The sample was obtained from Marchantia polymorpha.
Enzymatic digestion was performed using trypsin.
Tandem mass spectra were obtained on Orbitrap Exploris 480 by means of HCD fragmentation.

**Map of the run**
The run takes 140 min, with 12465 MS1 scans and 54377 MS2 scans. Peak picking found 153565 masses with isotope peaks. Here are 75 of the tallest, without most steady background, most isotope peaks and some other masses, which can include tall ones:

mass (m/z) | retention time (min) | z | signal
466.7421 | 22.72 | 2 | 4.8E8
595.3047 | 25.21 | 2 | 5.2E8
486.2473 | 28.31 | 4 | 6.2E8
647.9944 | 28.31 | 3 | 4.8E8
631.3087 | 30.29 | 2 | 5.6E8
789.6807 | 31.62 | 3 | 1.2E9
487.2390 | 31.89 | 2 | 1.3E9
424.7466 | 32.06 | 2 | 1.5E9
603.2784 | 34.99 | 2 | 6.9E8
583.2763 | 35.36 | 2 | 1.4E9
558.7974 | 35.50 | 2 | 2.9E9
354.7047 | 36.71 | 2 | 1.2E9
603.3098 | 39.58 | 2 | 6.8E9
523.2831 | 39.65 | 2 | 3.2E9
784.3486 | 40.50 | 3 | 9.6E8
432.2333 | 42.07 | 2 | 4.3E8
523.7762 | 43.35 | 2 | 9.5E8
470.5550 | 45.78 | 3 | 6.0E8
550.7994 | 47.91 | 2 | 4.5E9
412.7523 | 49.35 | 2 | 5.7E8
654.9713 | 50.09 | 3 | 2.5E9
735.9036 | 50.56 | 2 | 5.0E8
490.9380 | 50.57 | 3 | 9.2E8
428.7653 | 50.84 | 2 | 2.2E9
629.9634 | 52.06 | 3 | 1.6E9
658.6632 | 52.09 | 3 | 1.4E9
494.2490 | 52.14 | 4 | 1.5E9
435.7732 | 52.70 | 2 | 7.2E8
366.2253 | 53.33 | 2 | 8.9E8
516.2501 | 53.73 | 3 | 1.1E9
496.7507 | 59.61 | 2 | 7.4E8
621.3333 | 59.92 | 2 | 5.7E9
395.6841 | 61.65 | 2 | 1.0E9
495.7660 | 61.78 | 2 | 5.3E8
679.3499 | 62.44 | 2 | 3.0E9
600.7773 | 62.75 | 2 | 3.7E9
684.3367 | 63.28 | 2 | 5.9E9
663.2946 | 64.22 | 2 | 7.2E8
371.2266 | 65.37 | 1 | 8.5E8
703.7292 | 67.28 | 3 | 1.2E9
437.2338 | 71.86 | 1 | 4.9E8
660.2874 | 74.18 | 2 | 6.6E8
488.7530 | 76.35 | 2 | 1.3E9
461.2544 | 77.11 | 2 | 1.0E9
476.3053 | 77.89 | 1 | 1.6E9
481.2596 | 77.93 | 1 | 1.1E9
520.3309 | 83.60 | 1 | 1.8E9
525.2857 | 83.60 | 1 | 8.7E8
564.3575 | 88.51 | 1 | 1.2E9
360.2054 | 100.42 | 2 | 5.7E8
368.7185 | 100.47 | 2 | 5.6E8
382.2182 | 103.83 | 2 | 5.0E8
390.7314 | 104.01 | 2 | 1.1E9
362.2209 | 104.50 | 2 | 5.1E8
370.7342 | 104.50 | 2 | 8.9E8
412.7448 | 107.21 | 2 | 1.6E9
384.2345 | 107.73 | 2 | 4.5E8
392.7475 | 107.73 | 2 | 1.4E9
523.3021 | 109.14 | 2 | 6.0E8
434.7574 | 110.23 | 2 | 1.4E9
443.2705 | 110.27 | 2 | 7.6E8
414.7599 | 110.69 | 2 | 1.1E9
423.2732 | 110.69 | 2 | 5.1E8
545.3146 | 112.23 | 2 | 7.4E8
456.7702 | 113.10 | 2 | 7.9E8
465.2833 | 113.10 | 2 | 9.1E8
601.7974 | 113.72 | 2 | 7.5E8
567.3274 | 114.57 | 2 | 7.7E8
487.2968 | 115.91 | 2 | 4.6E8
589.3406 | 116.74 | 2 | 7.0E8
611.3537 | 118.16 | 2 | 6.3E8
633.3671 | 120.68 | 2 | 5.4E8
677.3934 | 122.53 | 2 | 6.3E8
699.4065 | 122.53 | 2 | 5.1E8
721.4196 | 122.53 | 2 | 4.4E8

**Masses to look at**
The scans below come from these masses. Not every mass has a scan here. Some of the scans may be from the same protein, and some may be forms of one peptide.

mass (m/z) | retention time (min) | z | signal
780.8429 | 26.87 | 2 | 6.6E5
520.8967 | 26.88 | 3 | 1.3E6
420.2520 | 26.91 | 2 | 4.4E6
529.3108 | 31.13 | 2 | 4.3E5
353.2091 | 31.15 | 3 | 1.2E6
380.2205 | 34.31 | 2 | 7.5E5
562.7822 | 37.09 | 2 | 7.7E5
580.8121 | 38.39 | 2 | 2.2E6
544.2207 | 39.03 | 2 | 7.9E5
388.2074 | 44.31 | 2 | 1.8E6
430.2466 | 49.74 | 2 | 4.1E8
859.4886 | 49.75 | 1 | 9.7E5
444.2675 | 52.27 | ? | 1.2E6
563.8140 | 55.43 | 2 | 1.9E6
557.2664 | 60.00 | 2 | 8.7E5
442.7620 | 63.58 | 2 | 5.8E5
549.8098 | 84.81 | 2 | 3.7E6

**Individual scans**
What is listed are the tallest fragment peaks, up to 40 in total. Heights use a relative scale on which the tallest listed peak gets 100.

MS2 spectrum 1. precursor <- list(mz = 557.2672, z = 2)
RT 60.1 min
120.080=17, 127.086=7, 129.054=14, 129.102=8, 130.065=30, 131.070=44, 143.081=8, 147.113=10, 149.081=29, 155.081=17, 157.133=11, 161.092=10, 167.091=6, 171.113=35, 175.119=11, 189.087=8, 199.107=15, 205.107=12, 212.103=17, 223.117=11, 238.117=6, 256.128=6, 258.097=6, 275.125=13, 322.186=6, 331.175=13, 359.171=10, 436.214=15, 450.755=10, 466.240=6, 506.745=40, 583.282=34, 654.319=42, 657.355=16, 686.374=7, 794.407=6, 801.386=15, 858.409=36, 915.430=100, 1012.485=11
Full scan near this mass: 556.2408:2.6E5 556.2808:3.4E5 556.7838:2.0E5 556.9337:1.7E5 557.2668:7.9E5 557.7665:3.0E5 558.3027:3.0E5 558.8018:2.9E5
Fragment matches:
915.430	y9
654.319	y6
506.745	y10++
858.409	y8
171.113	a2
583.282	y5
120.080	immonium F
212.103	internal-PGG
155.081	internal-PG
199.107	b2
436.214	y4
801.386	y7
331.175	y3-H2O
175.119	y1
1012.485	y10
359.171	internal-PGGF
127.086	internal-PG-CO
256.128	b3
238.117	b3-H2O
Top candidate: TPGGFAFSSSR (99%)
Source protein: Uncharacterized protein (AXG93_3384s1030, A0A176WEW8)

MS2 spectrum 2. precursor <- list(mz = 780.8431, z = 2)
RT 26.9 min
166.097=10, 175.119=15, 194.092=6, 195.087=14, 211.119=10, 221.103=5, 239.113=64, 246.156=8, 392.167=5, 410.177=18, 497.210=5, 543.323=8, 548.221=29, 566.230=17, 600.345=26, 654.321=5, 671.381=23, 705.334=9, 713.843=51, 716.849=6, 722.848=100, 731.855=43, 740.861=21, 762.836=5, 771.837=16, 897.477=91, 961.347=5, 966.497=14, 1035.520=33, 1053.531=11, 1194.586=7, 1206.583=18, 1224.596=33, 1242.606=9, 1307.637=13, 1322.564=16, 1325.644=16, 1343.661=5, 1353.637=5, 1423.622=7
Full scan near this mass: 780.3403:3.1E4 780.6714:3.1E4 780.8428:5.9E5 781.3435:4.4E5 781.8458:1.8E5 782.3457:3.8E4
Fragment matches:
897.477	y9
239.113	b2
731.855	precursor-H3PO4++
1224.596	y13-H3PO4
600.345	y6
671.381	y7
410.177	b4
566.230	b6-H3PO4
1325.644	y14-H3PO4
1322.564	y13
771.837	precursor-H2O++
175.119	y1
966.497	y10-H3PO4
1053.531	y11-H3PO4
211.119	a2
246.156	y2
543.323	y5
1423.622	y14
221.103	b2-H2O
497.210	b5
392.167	b4-H2O
961.347	b9
Top candidate: HTGNSS[+79.9663]PEAGPTVAR (99%)
Source protein: Uncharacterized protein (AXG93_3384s1030, A0A176WEW8)

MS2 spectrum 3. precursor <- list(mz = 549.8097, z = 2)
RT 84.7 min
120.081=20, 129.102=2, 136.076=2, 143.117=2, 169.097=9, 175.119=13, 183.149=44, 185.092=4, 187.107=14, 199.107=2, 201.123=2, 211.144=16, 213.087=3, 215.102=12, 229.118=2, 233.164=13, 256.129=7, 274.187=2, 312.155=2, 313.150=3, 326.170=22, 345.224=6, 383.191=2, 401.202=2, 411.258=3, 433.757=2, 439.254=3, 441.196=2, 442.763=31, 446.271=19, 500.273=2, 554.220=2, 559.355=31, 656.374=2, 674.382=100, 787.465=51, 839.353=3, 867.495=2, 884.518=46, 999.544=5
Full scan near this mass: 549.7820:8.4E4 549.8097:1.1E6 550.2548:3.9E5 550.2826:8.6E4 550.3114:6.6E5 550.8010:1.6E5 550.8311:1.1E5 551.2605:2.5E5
Fragment matches:
674.382	y6
787.465	y7
884.518	y8
183.149	internal-PL-CO
559.355	y5
442.763	y8++
326.170	internal-DPL
446.271	y4
211.144	internal-PL
187.107	a2
175.119	y1
215.102	b2
345.224	y3
999.544	y9
185.092	internal-DP-CO
213.087	internal-DP
439.254	internal-PLDL
656.374	y6-H2O
201.123	internal-LD-CO
312.155	b3
441.196	internal-DPLD
274.187	y2
500.273	y9++
401.202	internal-DLTA
433.757	y8-H2O++
229.118	internal-LD
867.495	y8-NH3
Top candidate: VDPLDLTAVR (99%)
Source protein: Uncharacterized protein (AXG93_3384s1030, A0A176WEW8)

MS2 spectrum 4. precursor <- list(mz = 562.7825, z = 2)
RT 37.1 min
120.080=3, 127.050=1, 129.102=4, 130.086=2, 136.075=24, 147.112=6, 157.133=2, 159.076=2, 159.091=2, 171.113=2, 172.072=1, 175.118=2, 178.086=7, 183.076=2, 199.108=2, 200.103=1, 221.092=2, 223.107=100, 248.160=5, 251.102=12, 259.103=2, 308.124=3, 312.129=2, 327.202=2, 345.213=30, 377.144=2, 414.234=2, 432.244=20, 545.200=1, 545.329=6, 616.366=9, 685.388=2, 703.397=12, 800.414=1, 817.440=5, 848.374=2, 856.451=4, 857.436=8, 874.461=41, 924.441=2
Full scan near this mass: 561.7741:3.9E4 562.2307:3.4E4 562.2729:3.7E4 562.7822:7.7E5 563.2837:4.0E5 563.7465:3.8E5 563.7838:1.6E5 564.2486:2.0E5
Fragment matches:
223.107	a2
874.461	y9
345.213	y3
136.075	immonium Y
432.244	y4
251.102	b2
703.397	y7
616.366	y6
857.436	y9-NH3
147.112	y1
545.329	y5
817.440	y8
248.160	y2
856.451	y9-H2O
129.102	y1-H2O
308.124	b3
327.202	y3-H2O
199.108	internal-PT
414.234	y4-H2O
259.103	internal-GNS
130.086	y1-NH3
685.388	y7-H2O
159.076	internal-SA
221.092	internal-YG
171.113	internal-PT-CO
800.414	y8-NH3
172.072	internal-GN
Top candidate: SYGNSALSPTK (99%)
Source protein: Uncharacterized protein (AXG93_3384s1030, A0A176WEW8)

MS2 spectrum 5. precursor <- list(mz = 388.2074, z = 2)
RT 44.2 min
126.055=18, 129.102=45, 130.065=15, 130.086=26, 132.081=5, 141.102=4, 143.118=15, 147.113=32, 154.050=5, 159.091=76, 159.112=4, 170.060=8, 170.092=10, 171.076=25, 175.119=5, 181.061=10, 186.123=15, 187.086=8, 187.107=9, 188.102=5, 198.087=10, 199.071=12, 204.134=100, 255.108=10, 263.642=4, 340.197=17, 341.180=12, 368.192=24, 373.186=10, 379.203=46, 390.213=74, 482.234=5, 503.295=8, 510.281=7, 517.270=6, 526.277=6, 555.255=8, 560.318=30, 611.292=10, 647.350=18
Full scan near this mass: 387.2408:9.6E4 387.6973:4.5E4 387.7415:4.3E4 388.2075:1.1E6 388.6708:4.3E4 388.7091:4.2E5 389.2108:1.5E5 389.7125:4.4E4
Fragment matches:
204.134	y2
159.091	immonium W
390.213	y3
379.203	precursor-H2O++
129.102	y1-H2O
147.113	y1
560.318	y5
130.086	y1-NH3
368.192	b4-H2O
647.350	y6
186.123	y2-H2O
199.071	b2-NH3
255.108	b3-H2O
198.087	b2-H2O
373.186	y3-NH3
611.292	b6-H2O
187.107	y2-NH3
503.295	y4
555.255	b5-NH3
188.102	a2
Top candidate: QSGLWGK (99%)
Source protein: Uncharacterized protein (AXG93_3384s1030, A0A176WEW8)

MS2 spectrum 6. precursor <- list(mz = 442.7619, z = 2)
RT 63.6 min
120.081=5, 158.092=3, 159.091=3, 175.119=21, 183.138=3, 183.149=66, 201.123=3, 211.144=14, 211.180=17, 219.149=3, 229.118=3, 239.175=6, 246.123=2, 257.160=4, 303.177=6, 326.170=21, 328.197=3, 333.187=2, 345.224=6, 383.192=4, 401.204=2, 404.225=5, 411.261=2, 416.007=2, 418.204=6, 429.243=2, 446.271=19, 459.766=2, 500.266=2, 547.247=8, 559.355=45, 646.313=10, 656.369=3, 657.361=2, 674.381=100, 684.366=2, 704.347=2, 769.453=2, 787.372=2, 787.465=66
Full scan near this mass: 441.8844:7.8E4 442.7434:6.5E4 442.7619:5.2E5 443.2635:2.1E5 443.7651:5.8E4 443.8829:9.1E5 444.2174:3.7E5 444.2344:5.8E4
Relative to scan 3, the neutral mass is about 214.10 Da lighter. Recurring here: scan 3's y1, y3, y4, y5, y6 and y7.
Fragment matches:
674.381	y6
183.149	a2
787.465	y7
559.355	y5
326.170	b3
175.119	y1
446.271	y4
211.144	b2
345.224	y3
257.160	y2-NH3
656.369	y6-H2O
328.197	y3-NH3
201.123	internal-LD-CO
158.092	y1-NH3
229.118	internal-LD
657.361	y6-NH3
769.453	y7-H2O
429.243	y4-NH3
401.204	internal-DLTA
Top candidate: PLDLTAVR (99%)
Source protein: Uncharacterized protein (AXG93_3384s1030, A0A176WEW8)

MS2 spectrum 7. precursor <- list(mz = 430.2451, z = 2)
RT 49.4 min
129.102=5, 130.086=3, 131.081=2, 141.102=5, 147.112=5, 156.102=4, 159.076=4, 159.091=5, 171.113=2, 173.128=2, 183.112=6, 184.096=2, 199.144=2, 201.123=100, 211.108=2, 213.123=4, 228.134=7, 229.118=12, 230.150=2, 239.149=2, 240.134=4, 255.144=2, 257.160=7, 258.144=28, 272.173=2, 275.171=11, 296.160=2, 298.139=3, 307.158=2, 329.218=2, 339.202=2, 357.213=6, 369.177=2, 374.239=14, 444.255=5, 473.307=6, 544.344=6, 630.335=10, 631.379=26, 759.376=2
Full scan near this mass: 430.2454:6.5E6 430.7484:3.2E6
Fragment matches:
201.123	a2
258.144	y2-NH3
631.379	y6
374.239	y3
229.118	b2
275.171	y2
257.160	y2-H2O
228.134	internal-VQ
473.307	y4
544.344	y5
357.213	y3-NH3
147.112	y1
129.102	y1-H2O
159.076	internal-SA
298.139	b3-H2O
130.086	y1-NH3
199.144	internal-VV
131.081	internal-SA-CO
369.177	b4-H2O
171.113	internal-AV
211.108	b2-H2O
Top candidate: DLSAVVQK (98%)
Source protein: Uncharacterized protein (AXG93_3384s1030, A0A176WEW8)

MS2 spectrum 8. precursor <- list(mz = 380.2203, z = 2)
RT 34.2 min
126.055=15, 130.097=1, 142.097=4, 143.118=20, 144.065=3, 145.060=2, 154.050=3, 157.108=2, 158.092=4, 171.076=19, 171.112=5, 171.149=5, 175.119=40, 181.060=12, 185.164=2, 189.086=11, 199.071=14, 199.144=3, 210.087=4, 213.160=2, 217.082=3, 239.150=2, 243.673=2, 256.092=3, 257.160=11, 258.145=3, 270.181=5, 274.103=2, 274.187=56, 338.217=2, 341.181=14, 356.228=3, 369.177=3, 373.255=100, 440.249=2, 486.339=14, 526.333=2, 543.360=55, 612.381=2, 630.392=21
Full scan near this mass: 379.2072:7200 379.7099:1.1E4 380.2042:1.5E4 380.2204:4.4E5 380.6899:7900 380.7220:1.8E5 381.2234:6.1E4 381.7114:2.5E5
Fragment matches:
373.255	y3
274.187	y2
543.360	y5
175.119	y1
630.392	y6
143.118	internal-GL-CO
199.071	b2-H2O
486.339	y4
257.160	y2-NH3
189.086	a2
171.112	internal-GL
270.181	internal-GLV
171.149	internal-VV-CO
158.092	y1-NH3
369.177	b4-H2O
199.144	internal-VV
256.092	b3-H2O
356.228	y3-NH3
217.082	b2
258.145	internal-SGL
243.673	y4++
185.164	internal-LV-CO
612.381	y6-H2O
274.103	b3
213.160	internal-LV
145.060	internal-SG
157.108	y1-H2O
526.333	y5-NH3
Top candidate: ESGLVVR (99%)
Source protein: Uncharacterized protein (AXG93_3384s1030, A0A176WEW8)

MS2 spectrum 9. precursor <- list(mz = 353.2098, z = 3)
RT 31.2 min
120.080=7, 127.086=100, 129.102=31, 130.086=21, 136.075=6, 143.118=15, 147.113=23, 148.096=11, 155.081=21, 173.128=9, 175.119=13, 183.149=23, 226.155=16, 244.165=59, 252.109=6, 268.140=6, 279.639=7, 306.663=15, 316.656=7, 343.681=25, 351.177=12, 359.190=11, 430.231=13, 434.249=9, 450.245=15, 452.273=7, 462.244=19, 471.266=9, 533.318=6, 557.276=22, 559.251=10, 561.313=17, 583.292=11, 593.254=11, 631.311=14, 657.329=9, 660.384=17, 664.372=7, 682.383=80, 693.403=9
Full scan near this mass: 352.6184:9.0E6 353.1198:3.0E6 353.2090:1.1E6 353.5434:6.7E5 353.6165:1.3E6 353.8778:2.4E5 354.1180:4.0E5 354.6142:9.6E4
Fragment matches:
127.086	a2
244.165	y2
129.102	y1-H2O
147.113	y1
130.086	y1-NH3
155.081	b2
462.244	internal-PINH
561.313	internal-PINHV
660.384	internal-PINHVV
226.155	y2-H2O
450.245	internal-NHVV
351.177	internal-NHV
693.403	y6
452.273	y8++
Top candidate: GPPINHVVPK (90%)
Source protein: Uncharacterized protein (AXG93_3384s1030, A0A176WEW8)

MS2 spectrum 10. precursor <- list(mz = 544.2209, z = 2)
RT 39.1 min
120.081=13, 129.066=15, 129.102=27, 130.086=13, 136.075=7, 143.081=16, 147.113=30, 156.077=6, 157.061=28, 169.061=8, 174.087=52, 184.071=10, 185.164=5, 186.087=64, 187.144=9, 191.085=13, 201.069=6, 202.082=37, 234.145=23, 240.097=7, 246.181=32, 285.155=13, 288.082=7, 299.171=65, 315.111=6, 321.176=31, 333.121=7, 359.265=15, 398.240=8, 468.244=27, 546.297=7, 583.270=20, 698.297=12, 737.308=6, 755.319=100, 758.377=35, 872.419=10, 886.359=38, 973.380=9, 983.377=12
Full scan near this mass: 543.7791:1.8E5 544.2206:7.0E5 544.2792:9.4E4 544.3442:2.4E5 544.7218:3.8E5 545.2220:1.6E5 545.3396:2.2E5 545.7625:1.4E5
Fragment matches:
755.319	y7
174.087	a2
886.359	y8
202.082	b2
321.176	y3
147.113	y1
129.102	y1-H2O
468.244	y4
234.145	y2
583.270	y5
120.081	immonium F
130.086	y1-NH3
698.297	y6
184.071	b2-H2O
288.082	internal-GDD
333.121	b3
315.111	b3-H2O
737.308	y7-H2O
Top candidate: NSMGDDFSSK (99%)
Source protein: Uncharacterized protein (AXG93_3384s1030, A0A176WEW8)

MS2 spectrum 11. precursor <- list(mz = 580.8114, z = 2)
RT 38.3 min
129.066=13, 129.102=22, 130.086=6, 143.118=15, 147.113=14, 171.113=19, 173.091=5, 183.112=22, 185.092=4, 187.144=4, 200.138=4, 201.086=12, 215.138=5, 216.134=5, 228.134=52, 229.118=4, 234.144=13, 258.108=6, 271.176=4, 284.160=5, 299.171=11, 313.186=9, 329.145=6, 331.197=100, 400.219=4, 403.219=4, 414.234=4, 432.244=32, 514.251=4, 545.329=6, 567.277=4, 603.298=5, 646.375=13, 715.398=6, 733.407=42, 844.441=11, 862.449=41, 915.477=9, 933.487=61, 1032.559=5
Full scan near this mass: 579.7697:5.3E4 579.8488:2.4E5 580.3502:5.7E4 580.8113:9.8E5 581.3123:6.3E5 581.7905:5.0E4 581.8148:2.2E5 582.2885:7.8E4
Fragment matches:
331.197	y3
933.487	y9
228.134	b3
733.407	y7
862.449	y8
432.244	y4
129.102	y1-H2O
171.113	internal-AV
143.118	internal-AV-CO
147.113	y1
234.144	y2
646.375	y6
129.066	b2
201.086	internal-AE
299.171	b4
844.441	y8-H2O
313.186	y3-H2O
915.477	y9-H2O
130.086	y1-NH3
545.329	y5
715.398	y7-H2O
1032.559	y10
173.091	internal-AE-CO
216.134	y2-H2O
215.138	internal-TL
185.092	internal-PS
403.219	internal-STLT
414.234	y4-H2O
187.144	internal-TL-CO
271.176	a4
200.138	a3
Top candidate: GAVAESTLTPSK (99%)
Source protein: Uncharacterized protein (AXG93_3384s1030, A0A176WEW8)

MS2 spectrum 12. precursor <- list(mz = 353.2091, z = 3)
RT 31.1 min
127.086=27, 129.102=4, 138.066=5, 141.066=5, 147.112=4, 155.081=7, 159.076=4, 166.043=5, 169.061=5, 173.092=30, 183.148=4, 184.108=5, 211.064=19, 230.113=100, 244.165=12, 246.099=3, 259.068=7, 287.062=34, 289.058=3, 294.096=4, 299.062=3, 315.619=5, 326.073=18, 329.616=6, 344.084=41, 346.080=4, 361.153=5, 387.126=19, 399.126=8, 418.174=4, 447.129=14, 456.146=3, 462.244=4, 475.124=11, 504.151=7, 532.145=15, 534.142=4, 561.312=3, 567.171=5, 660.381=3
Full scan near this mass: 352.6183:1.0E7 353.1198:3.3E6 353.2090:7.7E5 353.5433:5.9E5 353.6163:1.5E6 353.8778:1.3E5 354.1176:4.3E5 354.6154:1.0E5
Same precursor as scan 9 and at about the same time. The peaks in common include that scan's b2, y1 and y2.
Fragment matches:
127.086	a2
244.165	y2
155.081	b2
129.102	y1-H2O
147.112	y1
Top candidate: GPPINHVVPK (90%)
Source protein: Uncharacterized protein (AXG93_3384s1030, A0A176WEW8)

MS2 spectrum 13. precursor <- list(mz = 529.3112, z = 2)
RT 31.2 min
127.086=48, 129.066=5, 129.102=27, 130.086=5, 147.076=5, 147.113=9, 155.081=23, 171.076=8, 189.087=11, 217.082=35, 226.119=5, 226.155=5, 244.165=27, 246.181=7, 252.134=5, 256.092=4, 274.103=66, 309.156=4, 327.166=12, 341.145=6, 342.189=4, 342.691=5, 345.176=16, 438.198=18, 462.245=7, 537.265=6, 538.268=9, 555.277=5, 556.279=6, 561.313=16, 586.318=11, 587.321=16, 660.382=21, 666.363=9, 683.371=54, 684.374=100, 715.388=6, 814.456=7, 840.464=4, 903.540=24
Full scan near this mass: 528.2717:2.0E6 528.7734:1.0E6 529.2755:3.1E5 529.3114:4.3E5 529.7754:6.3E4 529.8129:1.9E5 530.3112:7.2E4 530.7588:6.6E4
The same neutral mass as scan 9, in a different charge state and at about the same time. Shared peaks include that scan's b2, y1 and y2.
Fragment matches:
127.086	a2
129.102	y1-H2O
244.165	y2
903.540	y8
155.081	b2
660.382	internal-PINHVV
561.313	internal-PINHV
147.113	y1
814.456	b8
462.245	internal-PINH
715.388	b7
226.155	y2-H2O
130.086	y1-NH3
252.134	b3
Top candidate: GPPINHVVPK (99%)
Source protein: Uncharacterized protein (AXG93_3384s1030, A0A176WEW8)

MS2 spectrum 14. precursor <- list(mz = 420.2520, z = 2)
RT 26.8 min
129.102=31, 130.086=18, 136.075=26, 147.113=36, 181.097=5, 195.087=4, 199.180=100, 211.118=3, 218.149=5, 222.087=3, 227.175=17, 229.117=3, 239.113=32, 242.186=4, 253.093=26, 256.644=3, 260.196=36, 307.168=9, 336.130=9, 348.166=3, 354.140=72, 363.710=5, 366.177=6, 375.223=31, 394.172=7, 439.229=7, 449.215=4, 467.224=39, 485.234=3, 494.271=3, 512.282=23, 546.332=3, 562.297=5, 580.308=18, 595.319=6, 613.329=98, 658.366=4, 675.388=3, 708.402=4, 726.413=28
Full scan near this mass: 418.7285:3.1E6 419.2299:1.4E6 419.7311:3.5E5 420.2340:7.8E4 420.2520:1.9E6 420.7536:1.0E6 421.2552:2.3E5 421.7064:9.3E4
Fragment matches:
199.180	a2
613.329	y5
354.140	internal-THD
467.224	internal-ITHD
260.196	y2
147.113	y1
239.113	internal-TH
129.102	y1-H2O
375.223	y3
726.413	y6
253.093	internal-HD
512.282	y4
130.086	y1-NH3
580.308	b5
227.175	b2
307.168	y5++
336.130	internal-THD-H2O
595.319	y5-H2O
366.177	internal-HDL
363.710	y6++
562.297	b5-H2O
708.402	y6-H2O
242.186	y2-H2O
494.271	y4-H2O
675.388	b6-H2O
211.118	internal-TH-CO
256.644	y4++
229.117	internal-DL
Top candidate: LITHDLK (99%)
Source protein: Uncharacterized protein (AXG93_3384s1030, A0A176WEW8)

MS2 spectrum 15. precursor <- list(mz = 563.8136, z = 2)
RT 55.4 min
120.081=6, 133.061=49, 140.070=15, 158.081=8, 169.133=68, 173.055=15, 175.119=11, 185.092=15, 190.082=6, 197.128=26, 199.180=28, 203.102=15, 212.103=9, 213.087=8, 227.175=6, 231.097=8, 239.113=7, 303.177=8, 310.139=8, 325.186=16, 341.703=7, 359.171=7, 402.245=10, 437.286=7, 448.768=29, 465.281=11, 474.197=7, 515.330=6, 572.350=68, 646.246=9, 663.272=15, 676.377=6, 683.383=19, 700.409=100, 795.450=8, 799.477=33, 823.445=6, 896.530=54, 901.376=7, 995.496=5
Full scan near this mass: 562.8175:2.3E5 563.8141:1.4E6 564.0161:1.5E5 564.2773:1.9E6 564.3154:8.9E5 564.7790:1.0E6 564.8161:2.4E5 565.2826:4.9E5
Fragment matches:
700.409	y6
169.133	internal-PV-CO
572.350	y5
896.530	y8
799.477	y7
448.768	y8++
197.128	internal-PV
683.383	y6-NH3
325.186	internal-PVQ
203.102	a2
175.119	y1
402.245	y3
213.087	b2-H2O
303.177	y2
231.097	b2
310.139	b3-H2O
515.330	y4
Top candidate: ETPVQGLVQR (99%)
Source protein: Uncharacterized protein (AXG93_3384s1030, A0A176WEW8)

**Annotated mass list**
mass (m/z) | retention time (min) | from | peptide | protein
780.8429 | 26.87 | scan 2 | HTGNSS[+79.9663]PEAGPTVAR | Uncharacterized protein (A0A176WEW8)
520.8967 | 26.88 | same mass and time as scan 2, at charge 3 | HTGNSS[+79.9663]PEAGPTVAR | Uncharacterized protein (A0A176WEW8)
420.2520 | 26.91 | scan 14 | LITHDLK | Uncharacterized protein (A0A176WEW8)
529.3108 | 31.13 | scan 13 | GPPINHVVPK | Uncharacterized protein (A0A176WEW8)
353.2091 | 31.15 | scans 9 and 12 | GPPINHVVPK | Uncharacterized protein (A0A176WEW8)
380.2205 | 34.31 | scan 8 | ESGLVVR | Uncharacterized protein (A0A176WEW8)
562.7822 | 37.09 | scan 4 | SYGNSALSPTK | Uncharacterized protein (A0A176WEW8)
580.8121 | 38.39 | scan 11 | GAVAESTLTPSK | Uncharacterized protein (A0A176WEW8)
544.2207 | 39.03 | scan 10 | NSMGDDFSSK | Uncharacterized protein (A0A176WEW8)
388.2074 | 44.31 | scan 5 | QSGLWGK | Uncharacterized protein (A0A176WEW8)
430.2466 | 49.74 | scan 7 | DLSAVVQK | Uncharacterized protein (A0A176WEW8)
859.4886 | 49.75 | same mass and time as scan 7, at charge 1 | DLSAVVQK | Uncharacterized protein (A0A176WEW8)
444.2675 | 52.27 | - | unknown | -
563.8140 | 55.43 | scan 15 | ETPVQGLVQR | Uncharacterized protein (A0A176WEW8)
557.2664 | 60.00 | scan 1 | TPGGFAFSSSR | Uncharacterized protein (A0A176WEW8)
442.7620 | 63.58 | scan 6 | PLDLTAVR | Uncharacterized protein (A0A176WEW8)
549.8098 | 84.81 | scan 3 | VDPLDLTAVR | Uncharacterized protein (A0A176WEW8)

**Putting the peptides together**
- Scans 1, 2, 3, 4, 5, 6, 7, 8, 9, 10, 11, 12, 13, 14 and 15: 13 peptides of Uncharacterized protein (AXG93_3384s1030, A0A176WEW8). These scans cover residues 57-63, 206-216, 224-234, 290-299, 339-346, 390-409, 499-513, 517-526, 537-548, 740-746 and 794-800 of its 1279 residues.